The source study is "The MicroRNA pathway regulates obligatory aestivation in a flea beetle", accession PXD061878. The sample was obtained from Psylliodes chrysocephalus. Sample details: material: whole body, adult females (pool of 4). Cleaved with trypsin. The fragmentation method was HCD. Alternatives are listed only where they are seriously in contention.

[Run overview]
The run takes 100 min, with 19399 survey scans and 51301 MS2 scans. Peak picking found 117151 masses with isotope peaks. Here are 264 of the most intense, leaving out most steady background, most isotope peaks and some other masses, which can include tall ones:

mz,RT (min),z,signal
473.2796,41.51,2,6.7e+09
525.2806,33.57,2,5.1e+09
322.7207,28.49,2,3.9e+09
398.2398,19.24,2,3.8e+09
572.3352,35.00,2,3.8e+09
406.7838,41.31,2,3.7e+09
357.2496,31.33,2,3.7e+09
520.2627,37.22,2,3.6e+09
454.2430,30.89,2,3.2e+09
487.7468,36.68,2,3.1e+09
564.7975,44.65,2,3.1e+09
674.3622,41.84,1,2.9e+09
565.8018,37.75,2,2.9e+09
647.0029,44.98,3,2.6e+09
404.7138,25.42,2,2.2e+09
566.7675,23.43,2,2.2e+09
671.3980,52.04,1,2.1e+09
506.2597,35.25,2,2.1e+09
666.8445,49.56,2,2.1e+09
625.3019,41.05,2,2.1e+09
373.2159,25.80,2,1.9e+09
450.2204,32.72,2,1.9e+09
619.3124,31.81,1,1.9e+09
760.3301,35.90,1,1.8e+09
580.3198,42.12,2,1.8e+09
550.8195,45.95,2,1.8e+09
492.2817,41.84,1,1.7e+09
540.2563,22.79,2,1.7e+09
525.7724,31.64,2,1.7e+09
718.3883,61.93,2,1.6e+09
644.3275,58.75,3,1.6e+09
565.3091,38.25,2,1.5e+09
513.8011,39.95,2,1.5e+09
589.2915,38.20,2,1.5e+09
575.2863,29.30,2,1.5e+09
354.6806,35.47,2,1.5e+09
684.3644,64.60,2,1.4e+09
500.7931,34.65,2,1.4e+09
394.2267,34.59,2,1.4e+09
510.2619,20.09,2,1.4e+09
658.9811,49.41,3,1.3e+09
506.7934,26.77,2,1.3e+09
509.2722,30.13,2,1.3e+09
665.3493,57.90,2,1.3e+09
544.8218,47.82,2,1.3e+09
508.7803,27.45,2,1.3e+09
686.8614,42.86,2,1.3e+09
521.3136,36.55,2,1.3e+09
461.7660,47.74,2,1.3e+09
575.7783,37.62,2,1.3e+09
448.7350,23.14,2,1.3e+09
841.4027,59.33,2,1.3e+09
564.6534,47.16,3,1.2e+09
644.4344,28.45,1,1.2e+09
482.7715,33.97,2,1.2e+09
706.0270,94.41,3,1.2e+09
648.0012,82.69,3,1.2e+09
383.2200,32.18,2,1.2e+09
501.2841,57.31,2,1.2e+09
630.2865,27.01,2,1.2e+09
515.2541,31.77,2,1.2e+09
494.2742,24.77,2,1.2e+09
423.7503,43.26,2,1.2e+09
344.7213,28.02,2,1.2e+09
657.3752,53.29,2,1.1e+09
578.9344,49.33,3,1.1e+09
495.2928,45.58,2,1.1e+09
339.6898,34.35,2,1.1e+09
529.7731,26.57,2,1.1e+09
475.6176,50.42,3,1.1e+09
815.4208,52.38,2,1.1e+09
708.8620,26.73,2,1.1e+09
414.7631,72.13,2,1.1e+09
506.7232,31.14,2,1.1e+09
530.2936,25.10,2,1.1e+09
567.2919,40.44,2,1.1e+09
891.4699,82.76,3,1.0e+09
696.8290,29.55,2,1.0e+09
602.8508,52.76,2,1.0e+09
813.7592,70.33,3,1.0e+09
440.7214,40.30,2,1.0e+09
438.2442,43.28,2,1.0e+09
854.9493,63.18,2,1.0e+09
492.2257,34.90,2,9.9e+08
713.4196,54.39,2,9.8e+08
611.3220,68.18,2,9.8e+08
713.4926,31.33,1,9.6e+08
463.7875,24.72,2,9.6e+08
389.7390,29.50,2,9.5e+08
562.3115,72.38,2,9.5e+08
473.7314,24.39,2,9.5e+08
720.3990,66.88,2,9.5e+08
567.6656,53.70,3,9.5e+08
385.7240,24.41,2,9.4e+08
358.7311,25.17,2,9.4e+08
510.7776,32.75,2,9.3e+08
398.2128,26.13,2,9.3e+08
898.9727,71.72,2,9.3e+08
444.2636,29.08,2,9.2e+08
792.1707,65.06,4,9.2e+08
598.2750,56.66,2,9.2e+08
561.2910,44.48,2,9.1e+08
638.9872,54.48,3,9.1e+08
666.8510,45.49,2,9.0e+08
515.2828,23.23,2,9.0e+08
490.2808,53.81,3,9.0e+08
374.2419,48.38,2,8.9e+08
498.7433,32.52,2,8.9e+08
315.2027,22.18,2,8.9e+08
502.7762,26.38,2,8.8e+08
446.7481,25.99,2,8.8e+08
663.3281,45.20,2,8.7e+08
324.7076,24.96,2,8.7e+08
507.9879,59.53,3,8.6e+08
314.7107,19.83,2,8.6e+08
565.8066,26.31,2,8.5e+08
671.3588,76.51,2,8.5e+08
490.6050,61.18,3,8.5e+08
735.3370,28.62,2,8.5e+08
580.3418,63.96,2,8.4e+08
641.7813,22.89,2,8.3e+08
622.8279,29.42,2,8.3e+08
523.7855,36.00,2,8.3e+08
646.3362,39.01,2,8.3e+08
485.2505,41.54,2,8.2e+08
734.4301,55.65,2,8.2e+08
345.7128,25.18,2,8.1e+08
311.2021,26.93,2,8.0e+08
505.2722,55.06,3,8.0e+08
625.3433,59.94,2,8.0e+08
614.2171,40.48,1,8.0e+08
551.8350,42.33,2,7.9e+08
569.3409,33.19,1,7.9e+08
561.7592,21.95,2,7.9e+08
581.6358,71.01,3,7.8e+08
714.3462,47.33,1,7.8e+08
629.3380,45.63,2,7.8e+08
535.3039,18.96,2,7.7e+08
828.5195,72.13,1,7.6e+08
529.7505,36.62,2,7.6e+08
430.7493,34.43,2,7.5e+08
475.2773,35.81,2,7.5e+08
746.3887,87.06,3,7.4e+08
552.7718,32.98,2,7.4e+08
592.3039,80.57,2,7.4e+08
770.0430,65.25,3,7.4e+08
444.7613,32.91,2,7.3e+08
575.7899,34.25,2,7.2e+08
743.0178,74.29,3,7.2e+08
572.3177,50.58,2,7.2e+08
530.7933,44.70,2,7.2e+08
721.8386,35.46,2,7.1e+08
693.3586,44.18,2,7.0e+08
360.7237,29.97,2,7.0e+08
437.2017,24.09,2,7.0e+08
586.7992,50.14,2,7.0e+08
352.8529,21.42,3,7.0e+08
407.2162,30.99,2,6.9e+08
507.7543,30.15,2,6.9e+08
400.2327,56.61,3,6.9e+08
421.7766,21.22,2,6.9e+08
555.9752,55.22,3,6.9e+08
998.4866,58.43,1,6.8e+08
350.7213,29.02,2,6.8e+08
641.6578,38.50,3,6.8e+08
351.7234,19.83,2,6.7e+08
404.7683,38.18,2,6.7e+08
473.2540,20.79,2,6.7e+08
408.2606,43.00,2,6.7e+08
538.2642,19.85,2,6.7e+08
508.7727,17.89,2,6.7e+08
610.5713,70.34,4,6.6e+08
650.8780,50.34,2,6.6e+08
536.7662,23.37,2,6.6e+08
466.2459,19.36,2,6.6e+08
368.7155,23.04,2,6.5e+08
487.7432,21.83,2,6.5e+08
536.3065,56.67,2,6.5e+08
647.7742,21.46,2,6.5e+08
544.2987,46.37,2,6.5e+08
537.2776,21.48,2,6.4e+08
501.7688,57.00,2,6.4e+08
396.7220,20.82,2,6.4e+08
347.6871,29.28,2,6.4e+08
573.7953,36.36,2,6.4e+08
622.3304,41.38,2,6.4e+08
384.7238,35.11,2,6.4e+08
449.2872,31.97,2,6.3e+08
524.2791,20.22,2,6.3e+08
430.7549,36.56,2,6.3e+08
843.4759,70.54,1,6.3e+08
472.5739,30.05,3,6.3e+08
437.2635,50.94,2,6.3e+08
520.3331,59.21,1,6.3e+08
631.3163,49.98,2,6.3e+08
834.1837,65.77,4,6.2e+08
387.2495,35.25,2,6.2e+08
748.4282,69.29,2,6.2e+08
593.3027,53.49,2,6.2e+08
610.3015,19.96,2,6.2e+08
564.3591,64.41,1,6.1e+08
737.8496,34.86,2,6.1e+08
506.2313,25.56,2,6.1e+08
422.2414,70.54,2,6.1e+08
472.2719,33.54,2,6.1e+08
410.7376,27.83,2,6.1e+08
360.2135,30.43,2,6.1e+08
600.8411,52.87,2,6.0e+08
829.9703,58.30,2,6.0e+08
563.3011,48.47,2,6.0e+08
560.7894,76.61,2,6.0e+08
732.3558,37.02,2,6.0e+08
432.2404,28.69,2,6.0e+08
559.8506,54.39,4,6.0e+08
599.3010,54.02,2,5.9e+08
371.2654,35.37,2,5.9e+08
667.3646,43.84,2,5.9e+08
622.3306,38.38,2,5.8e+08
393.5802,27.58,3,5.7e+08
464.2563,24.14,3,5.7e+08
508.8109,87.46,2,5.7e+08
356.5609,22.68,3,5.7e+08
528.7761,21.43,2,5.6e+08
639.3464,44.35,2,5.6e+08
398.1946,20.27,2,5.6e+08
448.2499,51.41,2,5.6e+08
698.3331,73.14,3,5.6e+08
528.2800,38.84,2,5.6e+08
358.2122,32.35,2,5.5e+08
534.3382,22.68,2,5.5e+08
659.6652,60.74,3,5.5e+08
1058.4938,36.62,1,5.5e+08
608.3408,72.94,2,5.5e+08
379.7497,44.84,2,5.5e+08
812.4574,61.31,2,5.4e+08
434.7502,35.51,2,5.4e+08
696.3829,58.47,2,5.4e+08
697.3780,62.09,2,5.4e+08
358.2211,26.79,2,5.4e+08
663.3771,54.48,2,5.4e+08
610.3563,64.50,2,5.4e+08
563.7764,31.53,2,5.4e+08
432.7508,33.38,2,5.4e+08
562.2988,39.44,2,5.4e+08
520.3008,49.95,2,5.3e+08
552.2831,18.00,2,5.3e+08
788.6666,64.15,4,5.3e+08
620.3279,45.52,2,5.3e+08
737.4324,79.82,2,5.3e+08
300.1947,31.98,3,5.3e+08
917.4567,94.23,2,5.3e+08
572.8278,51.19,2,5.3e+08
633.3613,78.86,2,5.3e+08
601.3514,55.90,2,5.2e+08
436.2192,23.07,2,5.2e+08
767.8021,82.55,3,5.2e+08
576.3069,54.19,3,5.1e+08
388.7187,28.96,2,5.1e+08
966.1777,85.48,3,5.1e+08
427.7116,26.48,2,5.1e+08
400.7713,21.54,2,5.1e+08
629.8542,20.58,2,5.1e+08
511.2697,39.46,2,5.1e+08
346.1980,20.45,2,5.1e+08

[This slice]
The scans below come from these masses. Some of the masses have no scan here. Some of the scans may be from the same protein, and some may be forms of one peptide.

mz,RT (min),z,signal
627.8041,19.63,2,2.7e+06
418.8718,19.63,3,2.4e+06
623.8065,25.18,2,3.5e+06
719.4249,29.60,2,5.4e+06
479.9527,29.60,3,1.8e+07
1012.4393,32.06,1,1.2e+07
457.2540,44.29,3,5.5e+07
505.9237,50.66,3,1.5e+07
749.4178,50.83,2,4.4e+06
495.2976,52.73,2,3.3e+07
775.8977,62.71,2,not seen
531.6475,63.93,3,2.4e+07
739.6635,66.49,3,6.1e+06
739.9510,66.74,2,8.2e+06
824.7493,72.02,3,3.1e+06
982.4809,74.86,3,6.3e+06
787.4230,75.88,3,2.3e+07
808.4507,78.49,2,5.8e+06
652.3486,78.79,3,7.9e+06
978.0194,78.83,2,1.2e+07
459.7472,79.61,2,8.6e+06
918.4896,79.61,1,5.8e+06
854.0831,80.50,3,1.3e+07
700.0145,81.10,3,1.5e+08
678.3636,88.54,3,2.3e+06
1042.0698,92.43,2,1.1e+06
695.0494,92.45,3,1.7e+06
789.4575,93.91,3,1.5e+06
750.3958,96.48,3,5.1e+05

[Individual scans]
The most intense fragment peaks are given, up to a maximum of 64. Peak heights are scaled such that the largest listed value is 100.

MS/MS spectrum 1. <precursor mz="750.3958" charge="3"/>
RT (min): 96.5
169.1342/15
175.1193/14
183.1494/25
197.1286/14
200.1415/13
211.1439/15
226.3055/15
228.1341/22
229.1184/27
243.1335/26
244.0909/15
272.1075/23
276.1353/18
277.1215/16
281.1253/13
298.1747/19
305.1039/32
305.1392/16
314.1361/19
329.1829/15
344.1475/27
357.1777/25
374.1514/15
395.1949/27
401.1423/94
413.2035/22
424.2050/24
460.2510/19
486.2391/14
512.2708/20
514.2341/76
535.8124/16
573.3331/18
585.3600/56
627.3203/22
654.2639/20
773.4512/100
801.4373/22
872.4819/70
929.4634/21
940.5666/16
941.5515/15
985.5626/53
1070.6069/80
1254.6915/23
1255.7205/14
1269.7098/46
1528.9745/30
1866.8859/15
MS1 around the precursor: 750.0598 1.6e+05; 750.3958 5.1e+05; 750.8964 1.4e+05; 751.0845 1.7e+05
Candidates, best first: none found

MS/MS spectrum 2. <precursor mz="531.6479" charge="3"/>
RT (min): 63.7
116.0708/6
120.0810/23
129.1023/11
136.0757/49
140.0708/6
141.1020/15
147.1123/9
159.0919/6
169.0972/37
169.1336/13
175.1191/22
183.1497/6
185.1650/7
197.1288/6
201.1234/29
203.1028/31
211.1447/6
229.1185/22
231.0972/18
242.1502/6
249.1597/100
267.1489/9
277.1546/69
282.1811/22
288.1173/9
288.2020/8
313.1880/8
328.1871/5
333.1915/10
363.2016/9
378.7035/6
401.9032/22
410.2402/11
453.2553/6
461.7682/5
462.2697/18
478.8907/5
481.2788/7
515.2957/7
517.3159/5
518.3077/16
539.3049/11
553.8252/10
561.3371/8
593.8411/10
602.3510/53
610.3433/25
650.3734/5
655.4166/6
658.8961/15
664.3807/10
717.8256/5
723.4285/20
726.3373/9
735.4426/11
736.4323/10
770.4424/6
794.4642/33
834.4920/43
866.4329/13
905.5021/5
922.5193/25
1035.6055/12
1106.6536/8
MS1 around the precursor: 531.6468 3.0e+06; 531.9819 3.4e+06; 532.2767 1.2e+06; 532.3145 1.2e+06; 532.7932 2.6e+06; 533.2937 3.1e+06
Candidates, best first:
#1 LYLPALQALANHIR, almost certain, 99%
Protein: 26S proteasome non-ATPase regulatory subunit 2 (PSYICH_LOCUS4281, A0A9P0CR93)
Fragment assignments:
- 136.0757: immonium Y
- 141.1020: internal-PA-CO
- 169.0972: internal-PA
- 175.1191: y1
- 183.1497: internal-LP-CO
- 211.1447: internal-LP
- 242.1502: internal-LQ
- 249.1597: a2
- 277.1546: b2
- 282.1811: internal-LPA
- 288.2020: y2
- 313.1880: internal-ALQ
- 401.9032: y11+++
- 410.2402: internal-PALQ
- 453.2553: y8-NH3++
- 461.7682: y8++
- 481.2788: internal-PALQA
- 518.3077: y9++
- 539.3049: y4
- 553.8252: y10++
- 593.8411: y11-NH3++
- 602.3510: y11++
- 610.3433: y5
- 650.3734: y12-NH3++
- 658.8961: y12++
- 723.4285: y6
- 794.4642: y7
- 905.5021: y8-NH3
- 922.5193: y8
- 1035.6055: y9
- 1106.6536: y10

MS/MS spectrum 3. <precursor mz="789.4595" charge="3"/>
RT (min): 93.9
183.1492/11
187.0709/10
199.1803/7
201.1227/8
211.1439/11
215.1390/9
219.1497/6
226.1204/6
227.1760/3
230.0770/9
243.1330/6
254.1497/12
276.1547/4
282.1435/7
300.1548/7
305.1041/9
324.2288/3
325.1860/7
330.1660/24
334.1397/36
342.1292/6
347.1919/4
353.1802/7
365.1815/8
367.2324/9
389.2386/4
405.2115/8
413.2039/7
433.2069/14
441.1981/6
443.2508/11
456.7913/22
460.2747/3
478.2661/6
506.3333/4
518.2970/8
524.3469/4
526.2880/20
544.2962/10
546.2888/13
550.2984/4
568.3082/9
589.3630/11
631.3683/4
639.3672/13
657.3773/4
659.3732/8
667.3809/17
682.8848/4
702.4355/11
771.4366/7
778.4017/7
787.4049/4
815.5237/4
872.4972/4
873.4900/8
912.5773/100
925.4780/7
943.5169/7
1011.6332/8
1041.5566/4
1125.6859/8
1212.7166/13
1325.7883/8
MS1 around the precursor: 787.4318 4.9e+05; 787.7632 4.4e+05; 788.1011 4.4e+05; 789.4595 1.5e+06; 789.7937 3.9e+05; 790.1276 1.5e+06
Candidates, best first:
#1 GEFVLLEPGVLSNVPLLSLLEK, almost certain, 99%
Protein: Translation initiation factor eIF2B subunit epsilon (PSYICH_LOCUS1660, A0A9P0CI50)
Fragment assignments:
- 183.1492: internal-PL-CO
- 187.0709: b2
- 199.1803: internal-LL-CO
- 201.1227: internal-LS
- 211.1439: internal-PL
- 215.1390: internal-LE-CO
- 227.1760: internal-LL
- 243.1330: internal-LE
- 254.1497: internal-PGV
- 276.1547: y2
- 324.2288: internal-PLL
- 334.1397: b3
- 367.2324: internal-PGVL
- 389.2386: y3
- 405.2115: a4
- 433.2069: b4
- 443.2508: internal-SLLE
- 456.7913: y8++
- 506.3333: y9++
- 518.2970: a5
- 524.3469: internal-PLLSL
- 546.2888: b5
- 568.3082: internal-PGVLSN
- 589.3630: y5
- 659.3732: b6
- 702.4355: y6
- 815.5237: y7
- 912.5773: y8
- 1011.6332: y9
- 1041.5566: b10
- 1125.6859: y10
- 1212.7166: y11
- 1325.7883: y12

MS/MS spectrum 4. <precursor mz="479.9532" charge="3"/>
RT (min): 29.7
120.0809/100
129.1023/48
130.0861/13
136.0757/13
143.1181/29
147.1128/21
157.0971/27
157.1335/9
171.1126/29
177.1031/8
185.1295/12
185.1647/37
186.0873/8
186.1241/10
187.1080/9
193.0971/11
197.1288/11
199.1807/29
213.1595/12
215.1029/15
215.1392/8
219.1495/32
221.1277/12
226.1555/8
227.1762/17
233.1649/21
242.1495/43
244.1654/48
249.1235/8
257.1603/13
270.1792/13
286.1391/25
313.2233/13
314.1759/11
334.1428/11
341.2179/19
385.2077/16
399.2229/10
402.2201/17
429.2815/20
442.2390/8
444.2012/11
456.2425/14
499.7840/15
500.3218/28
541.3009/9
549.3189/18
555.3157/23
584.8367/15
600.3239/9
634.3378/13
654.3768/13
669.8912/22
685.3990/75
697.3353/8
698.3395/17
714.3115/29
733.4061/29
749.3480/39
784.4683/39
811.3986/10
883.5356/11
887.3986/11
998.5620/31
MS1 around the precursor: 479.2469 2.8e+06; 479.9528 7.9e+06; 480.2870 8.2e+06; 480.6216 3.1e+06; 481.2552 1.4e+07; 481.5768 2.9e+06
Candidates, best first:
#1 VGLAVDVVGQAGKPK, almost certain, 99%
Protein: 26S proteasome non-ATPase regulatory subunit 2 (PSYICH_LOCUS4281, A0A9P0CR93)
Fragment assignments:
- 129.1023: a2
- 130.0861: y1-NH3
- 143.1181: internal-GL-CO
- 147.1128: y1
- 157.0971: b2
- 157.1335: internal-LA-CO
- 171.1126: internal-GL
- 185.1295: internal-LA
- 186.0873: internal-GQ
- 186.1241: internal-GK
- 187.1080: internal-VD-CO
- 215.1029: internal-VD
- 226.1555: y2-H2O
- 242.1495: y5-NH3++
- 244.1654: y2
- 257.1603: internal-AGK
- 270.1792: b3
- 286.1391: internal-AVD
- 313.2233: a4
- 341.2179: b4
- 385.2077: internal-AVDV
- 399.2229: internal-LAVD
- 429.2815: y4
- 499.7840: y10++
- 500.3218: y5
- 549.3189: y11++
- 555.3157: b6
- 584.8367: y12++
- 654.3768: b7
- 669.8912: y14++
- 685.3990: y7
- 784.4683: y8
- 883.5356: y9
- 998.5620: y10

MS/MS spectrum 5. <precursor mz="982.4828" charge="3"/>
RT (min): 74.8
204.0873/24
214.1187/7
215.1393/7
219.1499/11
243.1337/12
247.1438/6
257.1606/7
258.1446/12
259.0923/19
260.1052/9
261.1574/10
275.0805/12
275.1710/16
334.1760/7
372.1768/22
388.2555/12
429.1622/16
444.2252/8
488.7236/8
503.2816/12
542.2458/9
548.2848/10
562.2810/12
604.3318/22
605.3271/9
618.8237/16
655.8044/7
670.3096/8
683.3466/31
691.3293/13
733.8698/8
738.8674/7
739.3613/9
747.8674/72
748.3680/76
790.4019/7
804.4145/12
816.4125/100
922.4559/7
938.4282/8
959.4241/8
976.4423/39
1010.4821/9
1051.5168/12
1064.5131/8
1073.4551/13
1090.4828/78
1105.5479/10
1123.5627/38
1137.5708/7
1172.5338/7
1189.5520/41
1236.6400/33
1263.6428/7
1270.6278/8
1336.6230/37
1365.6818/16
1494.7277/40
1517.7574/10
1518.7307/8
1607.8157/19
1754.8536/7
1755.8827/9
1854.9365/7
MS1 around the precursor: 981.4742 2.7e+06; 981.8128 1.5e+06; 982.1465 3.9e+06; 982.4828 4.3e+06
Candidates, best first:
#1 LAMQLNDHSLIEEIFVNC[+57.0215]PDTDIQK at M+2, almost certain, 99%
Protein: 26S proteasome non-ATPase regulatory subunit 2 (PSYICH_LOCUS4281, A0A9P0CR93)
Fragment assignments:
- 214.1187: internal-VN
- 215.1393: internal-IE-CO
- 219.1499: internal-FV-CO
- 243.1337: internal-IE
- 247.1438: internal-FV
- 257.1606: y2-H2O
- 258.1446: y2-NH3
- 259.0923: internal-EE
- 260.1052: internal-MQ
- 261.1574: internal-IF
- 275.0805: internal-NC[+57.0215]
- 275.1710: y2
- 372.1768: internal-IEE
- 388.2555: y3
- 429.1622: internal-PDTD
- 444.2252: b4
- 488.7236: y8++
- 503.2816: y4
- 542.2458: internal-PDTDI
- 562.2810: b10++
- 604.3318: y5
- 618.8237: b11++
- 683.3466: b12++
- 738.8674: b13-H2O++
- 739.3613: b13-NH3++
- 747.8674: b13++
- 748.3680: b13++ iso1
- 804.4145: b14++
- 816.4125: y7
- 959.4241: y8-NH3
- 976.4423: y8
- 1010.4821: b9
- 1064.5131: b18++
- 1073.4551: y9-NH3
- 1090.4828: y9
- 1105.5479: b10-H2O
- 1123.5627: b10
- 1172.5338: y10-NH3
- 1189.5520: y10
- 1236.6400: b11
- 1336.6230: y11
- 1365.6818: b12
- 1494.7277: b13
- 1607.8157: b14

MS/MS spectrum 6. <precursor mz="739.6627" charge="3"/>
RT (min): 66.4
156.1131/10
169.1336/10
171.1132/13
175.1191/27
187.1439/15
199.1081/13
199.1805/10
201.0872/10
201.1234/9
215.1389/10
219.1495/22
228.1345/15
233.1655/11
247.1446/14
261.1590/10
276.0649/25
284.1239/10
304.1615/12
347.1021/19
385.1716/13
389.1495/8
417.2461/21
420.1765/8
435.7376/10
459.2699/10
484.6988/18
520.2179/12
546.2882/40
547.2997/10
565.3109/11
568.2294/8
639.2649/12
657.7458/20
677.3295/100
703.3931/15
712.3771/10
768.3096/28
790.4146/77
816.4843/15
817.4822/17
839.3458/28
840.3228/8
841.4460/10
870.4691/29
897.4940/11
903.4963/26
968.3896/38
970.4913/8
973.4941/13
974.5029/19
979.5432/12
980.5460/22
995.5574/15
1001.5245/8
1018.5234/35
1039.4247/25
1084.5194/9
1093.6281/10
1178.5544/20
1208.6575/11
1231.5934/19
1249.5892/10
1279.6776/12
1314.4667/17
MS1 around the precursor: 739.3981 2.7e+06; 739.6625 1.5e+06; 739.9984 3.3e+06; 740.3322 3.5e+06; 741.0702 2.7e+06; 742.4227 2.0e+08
Candidates, best first:
#1 NMAHNAEAEAC[+57.0215]DLLMEIER, almost certain, 99%
Protein: 26S proteasome non-ATPase regulatory subunit 2 (PSYICH_LOCUS4281, A0A9P0CR93)
Fragment assignments:
- 175.1191: y1
- 201.0872: internal-AE
- 276.0649: internal-C[+57.0215]D
- 304.1615: y2
- 347.1021: internal-AC[+57.0215]D
- 389.1495: internal-C[+57.0215]DL
- 417.2461: y3
- 420.1765: b8++
- 484.6988: b9++
- 520.2179: b10++
- 546.2882: y4
- 568.2294: b5
- 639.2649: b6
- 657.7458: b12++
- 677.3295: y5
- 768.3096: b7
- 790.4146: y6
- 839.3458: b8
- 903.4963: y7
- 968.3896: b9
- 1018.5234: y8
- 1039.4247: b10
- 1178.5544: y9
- 1249.5892: y10

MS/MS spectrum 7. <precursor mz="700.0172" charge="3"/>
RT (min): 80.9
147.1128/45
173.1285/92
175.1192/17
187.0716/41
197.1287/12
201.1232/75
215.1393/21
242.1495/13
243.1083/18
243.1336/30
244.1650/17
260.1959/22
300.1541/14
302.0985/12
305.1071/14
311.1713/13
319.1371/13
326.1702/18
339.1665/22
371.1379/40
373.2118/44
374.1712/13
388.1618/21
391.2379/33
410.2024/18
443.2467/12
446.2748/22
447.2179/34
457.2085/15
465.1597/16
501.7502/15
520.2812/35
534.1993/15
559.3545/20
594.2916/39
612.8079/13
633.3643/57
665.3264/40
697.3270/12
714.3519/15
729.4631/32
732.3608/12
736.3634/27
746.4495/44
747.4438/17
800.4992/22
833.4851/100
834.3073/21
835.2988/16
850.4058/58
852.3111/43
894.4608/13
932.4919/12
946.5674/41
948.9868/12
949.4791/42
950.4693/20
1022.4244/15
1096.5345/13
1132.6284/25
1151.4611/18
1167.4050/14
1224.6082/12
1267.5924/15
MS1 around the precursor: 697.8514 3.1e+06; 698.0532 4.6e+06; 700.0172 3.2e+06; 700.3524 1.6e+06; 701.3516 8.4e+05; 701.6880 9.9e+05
Candidates, best first:
#1 QNLAASFVNGFVNAAFGQDK, almost certain, 99%
Protein: 26S proteasome non-ATPase regulatory subunit 2 (PSYICH_LOCUS4281, A0A9P0CR93)
Fragment assignments:
- 147.1128: y1
- 243.1083: b2
- 319.1371: internal-NGF
- 339.1665: b3-NH3
- 410.2024: b4-NH3
- 447.2179: y4
- 594.2916: y5
- 665.3264: y6
- 714.3519: b7-H2O
- 732.3608: b7
- 736.3634: y7
- 850.4058: y8
- 949.4791: y9
- 1096.5345: y10
- 1267.5924: y12
Likely interfering peptide: QMQYGEDLGELSLIEMLK, charge 3, m/z 699.68; its peaks: y2 260.1959, b3 388.1618, y3 391.2379, y4 520.2812, y5 633.3643, y6 746.4495, y7 833.4851, y8 946.5674, b9 1022.4244, y10 1132.6284, b10 1151.4611

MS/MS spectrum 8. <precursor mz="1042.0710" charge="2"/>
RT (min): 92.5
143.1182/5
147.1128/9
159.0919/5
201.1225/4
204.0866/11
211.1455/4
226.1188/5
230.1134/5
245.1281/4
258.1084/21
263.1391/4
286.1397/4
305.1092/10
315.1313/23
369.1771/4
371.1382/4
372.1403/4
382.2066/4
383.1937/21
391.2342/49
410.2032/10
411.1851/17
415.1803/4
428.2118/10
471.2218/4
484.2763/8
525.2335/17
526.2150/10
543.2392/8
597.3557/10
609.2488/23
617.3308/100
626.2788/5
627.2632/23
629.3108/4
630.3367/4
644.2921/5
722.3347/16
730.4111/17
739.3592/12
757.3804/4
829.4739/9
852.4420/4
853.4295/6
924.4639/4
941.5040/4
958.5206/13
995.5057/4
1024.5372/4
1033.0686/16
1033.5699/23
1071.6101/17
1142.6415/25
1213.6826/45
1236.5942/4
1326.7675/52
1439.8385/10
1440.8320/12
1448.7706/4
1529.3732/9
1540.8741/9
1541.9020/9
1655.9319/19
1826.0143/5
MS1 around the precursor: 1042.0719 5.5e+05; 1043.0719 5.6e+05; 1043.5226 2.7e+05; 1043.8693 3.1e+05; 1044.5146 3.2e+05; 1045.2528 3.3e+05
Candidates, best first:
#1 QEGIDTIIAALEVIPEPFK, almost certain, 99%
Protein: 26S proteasome non-ATPase regulatory subunit 2 (PSYICH_LOCUS4281, A0A9P0CR93)
Fragment assignments:
- 147.1128: y1
- 211.1455: internal-IP
- 230.1134: a2
- 245.1281: internal-PF
- 258.1084: b2
- 286.1397: internal-GID
- 315.1313: b3
- 391.2342: y3
- 410.2032: b4-H2O
- 411.1851: b4-NH3
- 415.1803: internal-EGID
- 428.2118: b4
- 471.2218: internal-PEPF
- 525.2335: b5-H2O
- 526.2150: b5-NH3
- 543.2392: b5
- 617.3308: y5
- 626.2788: b6-H2O
- 627.2632: b6-NH3
- 644.2921: b6
- 730.4111: y6
- 739.3592: b7-H2O
- 757.3804: b7
- 829.4739: y7
- 852.4420: b8-H2O
- 853.4295: b8-NH3
- 924.4639: b9-NH3
- 941.5040: b9
- 958.5206: y8
- 995.5057: b10-NH3
- 1033.0686: p-H2O++
- 1033.5699: p-NH3++
- 1071.6101: y9
- 1142.6415: y10
- 1213.6826: y11
- 1326.7675: y12
- 1439.8385: y13
- 1440.8320: y13 iso1
- 1448.7706: b14-H2O
- 1540.8741: y14
- 1655.9319: y15
- 1826.0143: y17

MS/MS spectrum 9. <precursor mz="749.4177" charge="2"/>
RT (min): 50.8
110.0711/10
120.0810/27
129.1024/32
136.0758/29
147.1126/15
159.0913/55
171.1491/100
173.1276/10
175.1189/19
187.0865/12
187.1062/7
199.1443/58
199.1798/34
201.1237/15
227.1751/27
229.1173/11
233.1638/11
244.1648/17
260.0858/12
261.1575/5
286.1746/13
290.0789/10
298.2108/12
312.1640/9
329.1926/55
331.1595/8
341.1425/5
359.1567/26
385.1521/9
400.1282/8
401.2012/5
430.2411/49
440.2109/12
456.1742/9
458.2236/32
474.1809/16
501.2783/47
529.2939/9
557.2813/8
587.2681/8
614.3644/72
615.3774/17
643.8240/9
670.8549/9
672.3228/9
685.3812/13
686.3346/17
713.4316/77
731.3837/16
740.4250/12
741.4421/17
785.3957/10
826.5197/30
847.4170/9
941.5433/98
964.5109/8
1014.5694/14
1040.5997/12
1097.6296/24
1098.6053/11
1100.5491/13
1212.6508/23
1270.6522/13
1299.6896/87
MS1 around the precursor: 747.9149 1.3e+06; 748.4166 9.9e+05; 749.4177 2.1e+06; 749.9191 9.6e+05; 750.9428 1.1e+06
Candidates, best first:
#1 VVSDGVDIVIATPGR, almost certain, 99%
Protein: RNA helicase (PSYICH_LOCUS2707, A0A9P0CID6)
Fragment assignments:
- 171.1491: a2
- 175.1189: y1
- 187.1062: internal-VS
- 199.1443: b2
- 201.1237: internal-DI-CO
- 229.1173: internal-DI
- 260.0858: internal-SDG
- 286.1746: b3
- 312.1640: y3-NH3
- 329.1926: y3
- 359.1567: internal-VSDG
- 401.2012: b4
- 430.2411: y4
- 440.2109: b5-H2O
- 458.2236: b5
- 501.2783: y5
- 614.3644: y6
- 672.3228: b7
- 713.4316: y7
- 785.3957: b8
- 826.5197: y8
- 941.5433: y9
- 1040.5997: y10
- 1097.6296: y11
- 1212.6508: y12
- 1299.6896: y13

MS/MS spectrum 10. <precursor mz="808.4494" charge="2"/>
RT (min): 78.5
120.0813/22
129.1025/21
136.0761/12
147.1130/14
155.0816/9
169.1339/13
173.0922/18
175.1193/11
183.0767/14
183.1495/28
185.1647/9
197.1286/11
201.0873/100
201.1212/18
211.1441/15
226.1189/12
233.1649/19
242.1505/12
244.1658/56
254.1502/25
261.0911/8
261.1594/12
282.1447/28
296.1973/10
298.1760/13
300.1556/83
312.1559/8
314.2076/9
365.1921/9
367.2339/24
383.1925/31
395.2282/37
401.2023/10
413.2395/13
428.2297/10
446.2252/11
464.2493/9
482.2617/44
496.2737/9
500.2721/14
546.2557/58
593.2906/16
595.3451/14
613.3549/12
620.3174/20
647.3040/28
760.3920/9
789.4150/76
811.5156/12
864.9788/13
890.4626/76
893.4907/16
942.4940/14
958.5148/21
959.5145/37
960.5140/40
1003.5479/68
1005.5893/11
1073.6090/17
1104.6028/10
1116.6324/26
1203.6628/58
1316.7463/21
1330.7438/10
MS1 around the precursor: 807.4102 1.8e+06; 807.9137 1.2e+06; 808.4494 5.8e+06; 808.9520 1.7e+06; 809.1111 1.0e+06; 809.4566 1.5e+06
Candidates, best first:
#1 EAVLSLLTPVFSDPK, almost certain, 99%
Protein: 26S proteasome non-ATPase regulatory subunit 2 (PSYICH_LOCUS4281, A0A9P0CR93)
Fragment assignments:
- 120.0813: immonium F
- 129.1025: y1-H2O
- 147.1130: y1
- 169.1339: internal-PV-CO
- 173.0922: a2
- 183.0767: b2-H2O
- 197.1286: internal-PV
- 201.0873: b2
- 244.1658: y2
- 282.1447: b3-H2O
- 296.1973: internal-LSL-H2O
- 298.1760: internal-TPV
- 300.1556: b3
- 314.2076: internal-LSL
- 395.2282: b4-H2O
- 413.2395: b4
- 446.2252: y4
- 482.2617: b5-H2O
- 500.2721: b5
- 546.2557: internal-PVFSD
- 593.2906: y5
- 595.3451: b6-H2O
- 613.3549: b6
- 789.4150: y7
- 890.4626: y8
- 1003.5479: y9
- 1116.6324: y10
- 1203.6628: y11
- 1316.7463: y12

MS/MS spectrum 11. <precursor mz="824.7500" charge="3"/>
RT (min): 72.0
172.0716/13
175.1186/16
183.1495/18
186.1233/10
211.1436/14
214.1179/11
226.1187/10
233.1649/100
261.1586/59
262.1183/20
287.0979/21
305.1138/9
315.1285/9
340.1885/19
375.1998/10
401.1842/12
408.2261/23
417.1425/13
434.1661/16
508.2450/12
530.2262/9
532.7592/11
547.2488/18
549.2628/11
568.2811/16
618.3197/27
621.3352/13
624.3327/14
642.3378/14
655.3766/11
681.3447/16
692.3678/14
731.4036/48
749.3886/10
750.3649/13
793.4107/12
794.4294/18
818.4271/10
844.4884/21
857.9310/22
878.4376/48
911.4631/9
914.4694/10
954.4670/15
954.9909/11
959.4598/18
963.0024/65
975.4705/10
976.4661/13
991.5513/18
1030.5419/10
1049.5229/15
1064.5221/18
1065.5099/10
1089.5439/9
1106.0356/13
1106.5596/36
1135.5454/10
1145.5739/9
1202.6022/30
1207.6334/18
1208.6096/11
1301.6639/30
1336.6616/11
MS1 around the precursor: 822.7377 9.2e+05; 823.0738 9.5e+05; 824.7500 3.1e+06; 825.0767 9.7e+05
Candidates, best first:
#1 HLAGEIAGEWAETDFIINTEVR at M+1, almost certain, 99%
Protein: 26S proteasome non-ATPase regulatory subunit 2 (PSYICH_LOCUS4281, A0A9P0CR93)
Fragment assignments:
- 175.1186: y1
- 375.1998: b8++
- 508.2450: b5
- 532.7592: b10++
- 568.2811: b11++
- 618.3197: y5
- 621.3352: b6
- 692.3678: b7
- 731.4036: y6
- 749.3886: b8
- 844.4884: y7
- 878.4376: b9
- 975.4705: b18-H2O++
- 991.5513: y8
- 1064.5221: b10
- 1089.5439: y9-NH3
- 1135.5454: b11
- 1207.6334: y10
- 1336.6616: y11

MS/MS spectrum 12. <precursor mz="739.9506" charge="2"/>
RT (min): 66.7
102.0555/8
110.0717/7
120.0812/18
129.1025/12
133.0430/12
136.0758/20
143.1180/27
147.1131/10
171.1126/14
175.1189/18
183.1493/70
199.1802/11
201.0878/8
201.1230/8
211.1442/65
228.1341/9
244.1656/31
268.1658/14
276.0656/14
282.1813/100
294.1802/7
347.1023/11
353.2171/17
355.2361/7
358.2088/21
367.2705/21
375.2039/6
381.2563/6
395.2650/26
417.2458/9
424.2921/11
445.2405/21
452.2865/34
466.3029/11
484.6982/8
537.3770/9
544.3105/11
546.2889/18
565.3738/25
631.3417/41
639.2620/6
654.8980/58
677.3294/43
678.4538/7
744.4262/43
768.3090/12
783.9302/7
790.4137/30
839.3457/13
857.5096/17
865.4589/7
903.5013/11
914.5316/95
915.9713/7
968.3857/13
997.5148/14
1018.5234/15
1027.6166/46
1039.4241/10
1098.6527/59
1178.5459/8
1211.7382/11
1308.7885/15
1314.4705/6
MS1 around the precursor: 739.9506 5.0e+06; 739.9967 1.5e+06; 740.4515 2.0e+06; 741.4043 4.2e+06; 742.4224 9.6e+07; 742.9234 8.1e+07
Candidates, best first:
#1 AVPLALGLISVSNPK, almost certain, 99%
Protein: 26S proteasome non-ATPase regulatory subunit 2 (PSYICH_LOCUS4281, A0A9P0CR93)
Fragment assignments:
- 129.1025: y1-H2O
- 143.1180: a2
- 147.1131: y1
- 171.1126: b2
- 183.1493: internal-PL-CO
- 201.1230: internal-IS
- 211.1442: internal-PL
- 244.1656: y2
- 268.1658: b3
- 282.1813: internal-PLA
- 355.2361: internal-LALG
- 358.2088: y3
- 395.2650: internal-PLAL
- 424.2921: a5
- 445.2405: y4
- 452.2865: b5
- 537.3770: a6
- 544.3105: y5
- 565.3738: b6
- 631.3417: y6
- 654.8980: y13++
- 744.4262: y7
- 857.5096: y8
- 914.5316: y9
- 1027.6166: y10
- 1098.6527: y11
- 1211.7382: y12
- 1308.7885: y13

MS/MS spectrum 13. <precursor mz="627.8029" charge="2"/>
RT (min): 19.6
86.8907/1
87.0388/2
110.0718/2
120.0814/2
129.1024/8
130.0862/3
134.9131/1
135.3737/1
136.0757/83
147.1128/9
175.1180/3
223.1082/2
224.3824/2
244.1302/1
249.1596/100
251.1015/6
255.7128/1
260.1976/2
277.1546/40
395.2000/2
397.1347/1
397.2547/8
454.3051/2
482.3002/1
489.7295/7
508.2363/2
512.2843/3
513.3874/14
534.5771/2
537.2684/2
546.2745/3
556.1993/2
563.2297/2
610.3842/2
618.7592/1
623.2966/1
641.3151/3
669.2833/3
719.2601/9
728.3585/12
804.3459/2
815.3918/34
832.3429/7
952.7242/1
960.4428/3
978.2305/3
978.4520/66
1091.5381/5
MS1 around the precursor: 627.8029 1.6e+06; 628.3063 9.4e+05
Candidates, best first:
#1 YLYSSEDHIK, almost certain, 99%
Protein: 26S proteasome non-ATPase regulatory subunit 2 (PSYICH_LOCUS4281, A0A9P0CR93)
Fragment assignments:
- 110.0718: immonium H
- 129.1024: y1-H2O
- 130.0862: y1-NH3
- 136.0757: immonium Y
- 147.1128: y1
- 223.1082: internal-YS-CO
- 249.1596: a2
- 251.1015: internal-YS
- 260.1976: y2
- 277.1546: b2
- 397.2547: y3
- 489.7295: y8++
- 512.2843: y4
- 537.2684: y9-H2O++
- 546.2745: y9++
- 728.3585: y6
- 815.3918: y7
- 960.4428: y8-H2O
- 978.4520: y8
- 1091.5381: y9

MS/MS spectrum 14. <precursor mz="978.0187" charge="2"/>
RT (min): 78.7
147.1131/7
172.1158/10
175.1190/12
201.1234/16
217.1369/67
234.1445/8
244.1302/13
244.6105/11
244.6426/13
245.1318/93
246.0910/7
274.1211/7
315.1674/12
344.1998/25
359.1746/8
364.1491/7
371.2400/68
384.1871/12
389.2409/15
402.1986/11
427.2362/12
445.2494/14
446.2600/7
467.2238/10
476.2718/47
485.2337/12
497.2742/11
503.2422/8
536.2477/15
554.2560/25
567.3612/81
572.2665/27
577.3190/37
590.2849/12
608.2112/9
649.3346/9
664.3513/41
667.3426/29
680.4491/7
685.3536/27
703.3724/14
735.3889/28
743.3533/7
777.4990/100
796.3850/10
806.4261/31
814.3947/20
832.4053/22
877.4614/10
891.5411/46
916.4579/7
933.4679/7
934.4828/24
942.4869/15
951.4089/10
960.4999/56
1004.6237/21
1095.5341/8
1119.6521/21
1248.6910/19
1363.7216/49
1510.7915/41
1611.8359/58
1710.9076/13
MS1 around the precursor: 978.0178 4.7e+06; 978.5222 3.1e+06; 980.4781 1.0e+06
Candidates, best first:
#1 MLVTFDEDLNPLPVPVR, almost certain, 99%
Protein: 26S proteasome non-ATPase regulatory subunit 2 (PSYICH_LOCUS4281, A0A9P0CR93)
Fragment assignments:
- 175.1190: y1
- 201.1234: internal-VT
- 217.1369: a2
- 245.1318: b2
- 344.1998: b3
- 364.1491: internal-TFD
- 371.2400: y3
- 427.2362: b4-H2O
- 445.2494: b4
- 567.3612: y5
- 680.4491: y6
- 777.4990: y7
- 806.4261: y14++
- 891.5411: y8
- 951.4089: b8
- 1004.6237: y9
- 1119.6521: y10
- 1248.6910: y11
- 1363.7216: y12
- 1510.7915: y13
- 1611.8359: y14
- 1710.9076: y15

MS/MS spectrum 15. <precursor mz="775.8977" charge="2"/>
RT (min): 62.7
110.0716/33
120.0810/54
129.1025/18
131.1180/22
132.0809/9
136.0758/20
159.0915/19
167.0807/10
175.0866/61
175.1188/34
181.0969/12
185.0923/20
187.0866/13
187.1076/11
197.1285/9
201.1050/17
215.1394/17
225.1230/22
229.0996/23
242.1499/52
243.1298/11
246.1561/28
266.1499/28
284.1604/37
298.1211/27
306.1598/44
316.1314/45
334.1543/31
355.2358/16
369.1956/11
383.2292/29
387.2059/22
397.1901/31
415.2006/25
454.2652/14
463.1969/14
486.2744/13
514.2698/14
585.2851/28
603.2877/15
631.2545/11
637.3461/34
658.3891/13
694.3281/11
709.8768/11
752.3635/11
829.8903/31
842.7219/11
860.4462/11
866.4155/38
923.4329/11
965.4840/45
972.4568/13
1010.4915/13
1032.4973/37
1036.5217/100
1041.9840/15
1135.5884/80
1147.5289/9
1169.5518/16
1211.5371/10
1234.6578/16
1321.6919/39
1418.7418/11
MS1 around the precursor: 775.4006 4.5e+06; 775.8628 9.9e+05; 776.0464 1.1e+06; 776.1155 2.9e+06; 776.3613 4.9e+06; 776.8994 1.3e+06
Candidates, best first: unknown

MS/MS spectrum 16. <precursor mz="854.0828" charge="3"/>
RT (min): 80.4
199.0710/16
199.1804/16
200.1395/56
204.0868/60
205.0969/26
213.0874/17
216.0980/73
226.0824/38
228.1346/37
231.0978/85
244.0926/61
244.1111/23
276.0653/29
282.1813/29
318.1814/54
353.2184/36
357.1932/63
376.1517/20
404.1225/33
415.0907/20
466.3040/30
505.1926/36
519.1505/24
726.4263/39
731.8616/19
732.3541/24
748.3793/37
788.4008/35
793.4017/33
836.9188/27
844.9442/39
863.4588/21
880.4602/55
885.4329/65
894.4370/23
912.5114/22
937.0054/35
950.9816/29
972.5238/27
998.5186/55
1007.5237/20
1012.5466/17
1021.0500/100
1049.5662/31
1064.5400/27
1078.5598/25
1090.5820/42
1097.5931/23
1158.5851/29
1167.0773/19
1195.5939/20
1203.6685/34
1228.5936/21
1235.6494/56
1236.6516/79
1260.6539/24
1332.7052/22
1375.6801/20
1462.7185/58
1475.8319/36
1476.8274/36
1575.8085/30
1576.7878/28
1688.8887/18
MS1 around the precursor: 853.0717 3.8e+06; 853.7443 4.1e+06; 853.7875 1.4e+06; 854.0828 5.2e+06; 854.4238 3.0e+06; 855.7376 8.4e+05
Candidates, best first:
#1 NEC[+57.0215]DPALALLSDYVLHNTNIMR at M+1, almost certain, 99%
Protein: 26S proteasome non-ATPase regulatory subunit 2 (PSYICH_LOCUS4281, A0A9P0CR93)
Fragment assignments:
- 200.1395: internal-NI-CO
- 213.0874: internal-DP
- 216.0980: a2
- 226.0824: b2-H2O
- 228.1346: internal-NI
- 244.0926: b2
- 276.0653: internal-C[+57.0215]D
- 282.1813: internal-PAL
- 353.2184: internal-PALA
- 404.1225: b3
- 466.3040: internal-PALAL
- 519.1505: b4
- 731.8616: y12++
- 748.3793: y6
- 788.4008: y13++
- 844.9442: y14++
- 880.4602: y15++
- 885.4329: y7
- 937.0054: y16++
- 972.5238: y17++
- 998.5186: y8
- 1012.5466: y18-NH3++
- 1021.0500: y18++
- 1078.5598: y19++
- 1097.5931: y9
- 1158.5851: y20++
- 1260.6539: y10
- 1375.6801: y11
- 1462.7185: y12
- 1575.8085: y13
- 1688.8887: y14

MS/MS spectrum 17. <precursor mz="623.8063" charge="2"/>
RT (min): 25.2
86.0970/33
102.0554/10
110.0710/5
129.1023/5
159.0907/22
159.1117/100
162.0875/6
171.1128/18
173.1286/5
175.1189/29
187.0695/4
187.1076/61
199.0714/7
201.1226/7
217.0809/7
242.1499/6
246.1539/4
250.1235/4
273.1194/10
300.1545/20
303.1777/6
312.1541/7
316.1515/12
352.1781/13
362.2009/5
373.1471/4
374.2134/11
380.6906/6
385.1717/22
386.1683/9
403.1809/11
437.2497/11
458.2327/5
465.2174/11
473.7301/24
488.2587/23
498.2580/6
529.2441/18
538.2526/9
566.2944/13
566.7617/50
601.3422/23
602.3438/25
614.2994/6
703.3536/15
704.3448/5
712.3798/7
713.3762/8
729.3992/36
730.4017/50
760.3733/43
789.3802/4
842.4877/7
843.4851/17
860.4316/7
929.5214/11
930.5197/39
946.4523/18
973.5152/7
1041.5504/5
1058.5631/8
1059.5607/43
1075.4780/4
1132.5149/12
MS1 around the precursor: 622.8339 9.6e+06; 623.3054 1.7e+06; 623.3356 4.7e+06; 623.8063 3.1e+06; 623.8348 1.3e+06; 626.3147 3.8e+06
Candidates, best first:
#1 IGEWGHEYVR at M+1, almost certain, 99%
Protein: 26S proteasome non-ATPase regulatory subunit 2 (PSYICH_LOCUS4281, A0A9P0CR93)
Fragment assignments:
- 86.0970: immonium L/I
- 102.0554: immonium E
- 110.0710: immonium H
- 159.0907: immonium W
- 171.1128: b2
- 175.1189: y1
- 300.1545: b3
- 352.1781: y5++
- 380.6906: y6++
- 437.2497: y3
- 465.2174: y7-NH3++
- 473.7301: y7++
- 529.2441: y8-H2O++
- 538.2526: y8++
- 566.2944: y4
- 566.7617: y9++
- 614.2994: p-H2O++
- 703.3536: y5
- 760.3733: y6
- 946.4523: y7
- 1132.5149: y9

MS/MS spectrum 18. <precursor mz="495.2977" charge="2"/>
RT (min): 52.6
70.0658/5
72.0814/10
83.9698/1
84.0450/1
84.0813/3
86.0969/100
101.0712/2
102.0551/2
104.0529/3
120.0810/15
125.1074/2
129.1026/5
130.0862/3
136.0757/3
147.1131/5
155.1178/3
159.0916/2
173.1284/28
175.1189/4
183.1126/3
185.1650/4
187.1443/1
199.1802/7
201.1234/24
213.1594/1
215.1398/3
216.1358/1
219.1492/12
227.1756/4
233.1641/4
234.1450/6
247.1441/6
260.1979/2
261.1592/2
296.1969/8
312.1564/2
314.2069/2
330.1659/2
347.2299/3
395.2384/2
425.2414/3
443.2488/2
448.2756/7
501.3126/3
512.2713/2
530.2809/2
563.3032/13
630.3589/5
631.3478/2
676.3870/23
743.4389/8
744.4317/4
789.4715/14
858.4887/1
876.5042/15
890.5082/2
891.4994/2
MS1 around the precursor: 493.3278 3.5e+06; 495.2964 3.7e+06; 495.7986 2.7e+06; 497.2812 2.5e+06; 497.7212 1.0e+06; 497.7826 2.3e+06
Candidates, best first:
#1 LSILDTLSK, almost certain, 99%
Protein: 26S proteasome non-ATPase regulatory subunit 2 (PSYICH_LOCUS4281, A0A9P0CR93)
Fragment assignments:
- 84.0813: immonium K-NH3
- 86.0969: immonium L/I
- 129.1026: y1-H2O
- 130.0862: y1-NH3
- 147.1131: y1
- 173.1284: a2
- 183.1126: b2-H2O
- 187.1443: internal-TL-CO
- 199.1802: internal-IL-CO
- 201.1234: b2
- 215.1398: internal-TL
- 216.1358: y2-H2O
- 227.1756: internal-IL
- 234.1450: y2
- 296.1969: b3-H2O
- 312.1564: internal-LDT-H2O
- 314.2069: b3
- 330.1659: internal-LDT
- 347.2299: y3
- 395.2384: y7++
- 443.2488: internal-ILDT
- 448.2756: y4
- 563.3032: y5
- 676.3870: y6
- 789.4715: y7
- 858.4887: y8-H2O
- 876.5042: y8

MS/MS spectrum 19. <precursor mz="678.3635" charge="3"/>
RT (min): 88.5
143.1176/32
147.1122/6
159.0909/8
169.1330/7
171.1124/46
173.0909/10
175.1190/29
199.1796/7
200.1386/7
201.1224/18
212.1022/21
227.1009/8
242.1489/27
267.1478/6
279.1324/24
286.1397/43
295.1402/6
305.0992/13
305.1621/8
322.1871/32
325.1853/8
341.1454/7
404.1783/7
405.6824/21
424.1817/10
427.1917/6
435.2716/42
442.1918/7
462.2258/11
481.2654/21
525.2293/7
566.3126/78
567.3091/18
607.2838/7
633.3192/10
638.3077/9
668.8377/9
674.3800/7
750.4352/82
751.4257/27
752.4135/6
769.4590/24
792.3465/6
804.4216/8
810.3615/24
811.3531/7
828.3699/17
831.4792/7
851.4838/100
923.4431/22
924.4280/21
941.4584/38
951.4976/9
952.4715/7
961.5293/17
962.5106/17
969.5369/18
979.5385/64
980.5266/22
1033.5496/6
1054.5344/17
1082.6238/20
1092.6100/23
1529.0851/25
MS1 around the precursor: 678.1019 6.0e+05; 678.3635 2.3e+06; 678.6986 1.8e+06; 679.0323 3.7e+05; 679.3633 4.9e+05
Candidates, best first:
#1 VADPENTTLLQTALMLFR, almost certain, 99%
Protein: 26S proteasome non-ATPase regulatory subunit 2 (PSYICH_LOCUS4281, A0A9P0CR93)
Fragment assignments:
- 143.1176: a2
- 171.1124: b2
- 173.0909: internal-TA
- 175.1190: y1
- 227.1009: internal-PE
- 242.1489: internal-LQ
- 286.1397: b3
- 305.1621: y2-NH3
- 322.1871: y2
- 341.1454: internal-PEN
- 435.2716: y3
- 442.1918: internal-PENT
- 481.2654: y8-H2O++
- 566.3126: y4
- 750.4352: y6
- 810.3615: b8-H2O
- 811.3531: b8-NH3
- 828.3699: b8
- 851.4838: y7
- 923.4431: b9-H2O
- 924.4280: b9-NH3
- 941.4584: b9
- 961.5293: y8-H2O
- 962.5106: y8-NH3
- 979.5385: y8
- 1054.5344: b10

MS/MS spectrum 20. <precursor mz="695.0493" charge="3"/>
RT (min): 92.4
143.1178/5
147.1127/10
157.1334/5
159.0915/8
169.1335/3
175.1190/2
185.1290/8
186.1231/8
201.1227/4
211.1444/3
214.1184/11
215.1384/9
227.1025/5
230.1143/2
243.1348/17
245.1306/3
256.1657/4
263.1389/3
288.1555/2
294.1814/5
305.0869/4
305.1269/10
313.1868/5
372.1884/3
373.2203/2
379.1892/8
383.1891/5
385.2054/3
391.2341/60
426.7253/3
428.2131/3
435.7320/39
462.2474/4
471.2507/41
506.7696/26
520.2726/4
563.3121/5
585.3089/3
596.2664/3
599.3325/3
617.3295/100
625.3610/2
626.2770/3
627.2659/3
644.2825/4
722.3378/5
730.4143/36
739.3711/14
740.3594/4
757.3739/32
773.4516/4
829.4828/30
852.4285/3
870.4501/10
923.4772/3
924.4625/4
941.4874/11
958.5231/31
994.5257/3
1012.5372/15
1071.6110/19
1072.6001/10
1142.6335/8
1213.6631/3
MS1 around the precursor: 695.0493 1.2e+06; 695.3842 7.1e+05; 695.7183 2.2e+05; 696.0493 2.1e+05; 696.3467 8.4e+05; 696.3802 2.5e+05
The same neutral mass as scan 8, at another charge and at about the same time. Recurring here: that scan's y3, y5, y6, y7, y8, y9, y10 and y11.
Candidates, best first:
#1 QEGIDTIIAALEVIPEPFK, almost certain, 99%
Protein: 26S proteasome non-ATPase regulatory subunit 2 (PSYICH_LOCUS4281, A0A9P0CR93)
Fragment assignments:
- 147.1127: y1
- 157.1334: internal-IA-CO
- 185.1290: internal-IA
- 211.1444: internal-IP
- 215.1384: internal-TI
- 227.1025: internal-PE
- 230.1143: a2
- 243.1348: internal-LE
- 245.1306: internal-PF
- 256.1657: internal-IAA
- 294.1814: y2
- 373.2203: y3-H2O
- 385.2054: internal-AALE
- 391.2341: y3
- 428.2131: b4
- 471.2507: y8-NH3++
- 520.2726: y4
- 563.3121: y10-NH3++
- 617.3295: y5
- 626.2770: b6-H2O
- 627.2659: b6-NH3
- 644.2825: b6
- 730.4143: y6
- 739.3711: b7-H2O
- 757.3739: b7
- 829.4828: y7
- 870.4501: b8
- 923.4772: b9-H2O
- 924.4625: b9-NH3
- 941.4874: b9
- 958.5231: y8
- 994.5257: b10-H2O
- 1012.5372: b10
- 1071.6110: y9
- 1142.6335: y10
- 1213.6631: y11

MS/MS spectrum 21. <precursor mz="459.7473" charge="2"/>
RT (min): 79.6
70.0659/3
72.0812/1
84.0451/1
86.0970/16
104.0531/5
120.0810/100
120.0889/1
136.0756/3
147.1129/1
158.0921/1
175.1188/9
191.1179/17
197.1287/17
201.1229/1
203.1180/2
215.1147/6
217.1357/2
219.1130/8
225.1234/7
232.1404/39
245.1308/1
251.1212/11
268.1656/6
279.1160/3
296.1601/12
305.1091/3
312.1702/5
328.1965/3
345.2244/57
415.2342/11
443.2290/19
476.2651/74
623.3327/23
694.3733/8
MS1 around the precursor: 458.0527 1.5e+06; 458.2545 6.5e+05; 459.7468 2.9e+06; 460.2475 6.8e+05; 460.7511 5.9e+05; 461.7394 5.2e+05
Candidates, best first:
#1 [-17.0265]-QLAFMLGR, almost certain, 99%
Protein: 26S proteasome non-ATPase regulatory subunit 2 (PSYICH_LOCUS4281, A0A9P0CR93)
Fragment assignments:
- 84.0451: a1
- 86.0970: immonium L/I
- 104.0531: immonium M
- 120.0810: immonium F
- 158.0921: y1-NH3
- 175.1188: y1
- 191.1179: internal-AF-CO
- 197.1287: a2
- 215.1147: y2-NH3
- 217.1357: internal-ML-CO
- 219.1130: internal-AF
- 225.1234: b2
- 232.1404: y2
- 245.1308: internal-ML
- 251.1212: internal-FM-CO
- 268.1656: a3
- 279.1160: internal-FM
- 296.1601: b3
- 312.1702: y5++
- 328.1965: y3-NH3
- 345.2244: y3
- 415.2342: a4
- 443.2290: b4
- 476.2651: y4
- 623.3327: y5
- 694.3733: y6

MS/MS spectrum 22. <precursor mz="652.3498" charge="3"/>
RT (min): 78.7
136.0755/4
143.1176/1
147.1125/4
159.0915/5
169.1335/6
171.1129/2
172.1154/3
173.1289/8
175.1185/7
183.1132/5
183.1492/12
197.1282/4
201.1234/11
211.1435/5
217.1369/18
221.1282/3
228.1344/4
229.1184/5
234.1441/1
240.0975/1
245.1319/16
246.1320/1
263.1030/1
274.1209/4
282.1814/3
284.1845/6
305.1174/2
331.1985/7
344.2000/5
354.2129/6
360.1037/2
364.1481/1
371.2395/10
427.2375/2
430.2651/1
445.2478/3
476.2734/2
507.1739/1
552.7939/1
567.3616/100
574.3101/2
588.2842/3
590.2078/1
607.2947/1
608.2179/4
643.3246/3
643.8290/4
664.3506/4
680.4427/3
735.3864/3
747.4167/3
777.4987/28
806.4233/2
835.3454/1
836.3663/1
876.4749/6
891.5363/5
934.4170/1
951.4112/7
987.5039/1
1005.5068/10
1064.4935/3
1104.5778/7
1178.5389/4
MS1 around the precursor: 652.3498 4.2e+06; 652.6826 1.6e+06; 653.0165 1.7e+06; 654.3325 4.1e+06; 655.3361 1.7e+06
The same neutral mass as scan 14, in a different charge state and at about the same time. Recurring here: scan 14's b8, y1, y3, y5, y6, y7, y8 and y14++.
Candidates, best first:
#1 MLVTFDEDLNPLPVPVR, almost certain, 99%
Protein: 26S proteasome non-ATPase regulatory subunit 2 (PSYICH_LOCUS4281, A0A9P0CR93)
Fragment assignments:
- 169.1335: internal-PV-CO
- 173.1289: internal-VT-CO
- 175.1185: y1
- 183.1132: internal-VT-H2O
- 183.1492: internal-PL-CO
- 197.1282: internal-PV
- 201.1234: internal-VT
- 211.1435: internal-PL
- 217.1369: a2
- 228.1344: internal-LN
- 229.1184: internal-DL
- 245.1319: b2
- 263.1030: internal-FD
- 284.1845: y5++
- 344.2000: b3
- 354.2129: y3-NH3
- 360.1037: internal-DED
- 364.1481: internal-TFD
- 371.2395: y3
- 427.2375: b4-H2O
- 445.2478: b4
- 507.1739: internal-FDED
- 567.3616: y5
- 574.3101: b5-H2O
- 680.4427: y6
- 777.4987: y7
- 806.4233: y14++
- 891.5363: y8
- 951.4112: b8
- 1064.4935: b9
- 1178.5389: b10

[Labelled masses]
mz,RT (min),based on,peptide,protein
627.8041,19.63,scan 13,YLYSSEDHIK,26S proteasome non-ATPase regulatory subunit 2 (A0A9P0CR93)
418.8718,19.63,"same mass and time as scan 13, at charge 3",YLYSSEDHIK,26S proteasome non-ATPase regulatory subunit 2 (A0A9P0CR93)
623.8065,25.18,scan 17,IGEWGHEYVR at M+1,26S proteasome non-ATPase regulatory subunit 2 (A0A9P0CR93)
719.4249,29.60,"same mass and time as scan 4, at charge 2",VGLAVDVVGQAGKPK,26S proteasome non-ATPase regulatory subunit 2 (A0A9P0CR93)
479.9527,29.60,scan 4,VGLAVDVVGQAGKPK,26S proteasome non-ATPase regulatory subunit 2 (A0A9P0CR93)
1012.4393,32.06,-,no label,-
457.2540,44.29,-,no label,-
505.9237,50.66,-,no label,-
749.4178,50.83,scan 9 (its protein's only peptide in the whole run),VVSDGVDIVIATPGR,RNA helicase (A0A9P0CID6) (rests on one peptide)
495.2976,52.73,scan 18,LSILDTLSK,26S proteasome non-ATPase regulatory subunit 2 (A0A9P0CR93)
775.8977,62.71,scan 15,no label,-
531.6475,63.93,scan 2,LYLPALQALANHIR,26S proteasome non-ATPase regulatory subunit 2 (A0A9P0CR93)
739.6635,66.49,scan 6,NMAHNAEAEAC[+57.0215]DLLMEIER,26S proteasome non-ATPase regulatory subunit 2 (A0A9P0CR93)
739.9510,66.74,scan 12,AVPLALGLISVSNPK,26S proteasome non-ATPase regulatory subunit 2 (A0A9P0CR93)
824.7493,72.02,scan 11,HLAGEIAGEWAETDFIINTEVR at M+1,26S proteasome non-ATPase regulatory subunit 2 (A0A9P0CR93)
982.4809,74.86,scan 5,LAMQLNDHSLIEEIFVNC[+57.0215]PDTDIQK at M+2,26S proteasome non-ATPase regulatory subunit 2 (A0A9P0CR93)
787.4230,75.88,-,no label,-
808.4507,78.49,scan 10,EAVLSLLTPVFSDPK,26S proteasome non-ATPase regulatory subunit 2 (A0A9P0CR93)
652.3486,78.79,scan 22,MLVTFDEDLNPLPVPVR,26S proteasome non-ATPase regulatory subunit 2 (A0A9P0CR93)
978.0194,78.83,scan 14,MLVTFDEDLNPLPVPVR,26S proteasome non-ATPase regulatory subunit 2 (A0A9P0CR93)
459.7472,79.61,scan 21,[-17.0265]-QLAFMLGR,26S proteasome non-ATPase regulatory subunit 2 (A0A9P0CR93)
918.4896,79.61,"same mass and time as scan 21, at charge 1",[-17.0265]-QLAFMLGR,26S proteasome non-ATPase regulatory subunit 2 (A0A9P0CR93)
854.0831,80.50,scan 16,NEC[+57.0215]DPALALLSDYVLHNTNIMR at M+1,26S proteasome non-ATPase regulatory subunit 2 (A0A9P0CR93)
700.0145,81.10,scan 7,QNLAASFVNGFVNAAFGQDK,26S proteasome non-ATPase regulatory subunit 2 (A0A9P0CR93)
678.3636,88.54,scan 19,VADPENTTLLQTALMLFR,26S proteasome non-ATPase regulatory subunit 2 (A0A9P0CR93)
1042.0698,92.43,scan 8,QEGIDTIIAALEVIPEPFK,26S proteasome non-ATPase regulatory subunit 2 (A0A9P0CR93)
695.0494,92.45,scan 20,QEGIDTIIAALEVIPEPFK,26S proteasome non-ATPase regulatory subunit 2 (A0A9P0CR93)
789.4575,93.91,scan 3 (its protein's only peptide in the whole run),GEFVLLEPGVLSNVPLLSLLEK,Translation initiation factor eIF2B subunit epsilon (A0A9P0CI50) (rests on one peptide)
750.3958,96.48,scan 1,no label,-

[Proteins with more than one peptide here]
- Scans 2, 4, 5, 6, 7, 8, 10, 11, 12, 13, 14, 16, 17, 18, 19, 20, 21 and 22: 16 peptides of 26S proteasome non-ATPase regulatory subunit 2 (PSYICH_LOCUS4281, A0A9P0CR93). These scans cover residues 52-65, 133-164, 178-196, 223-240, 251-283, 353-372, 415-424, 440-461, 478-492, 553-571, 671-694 and 811-842 of its 890 residues.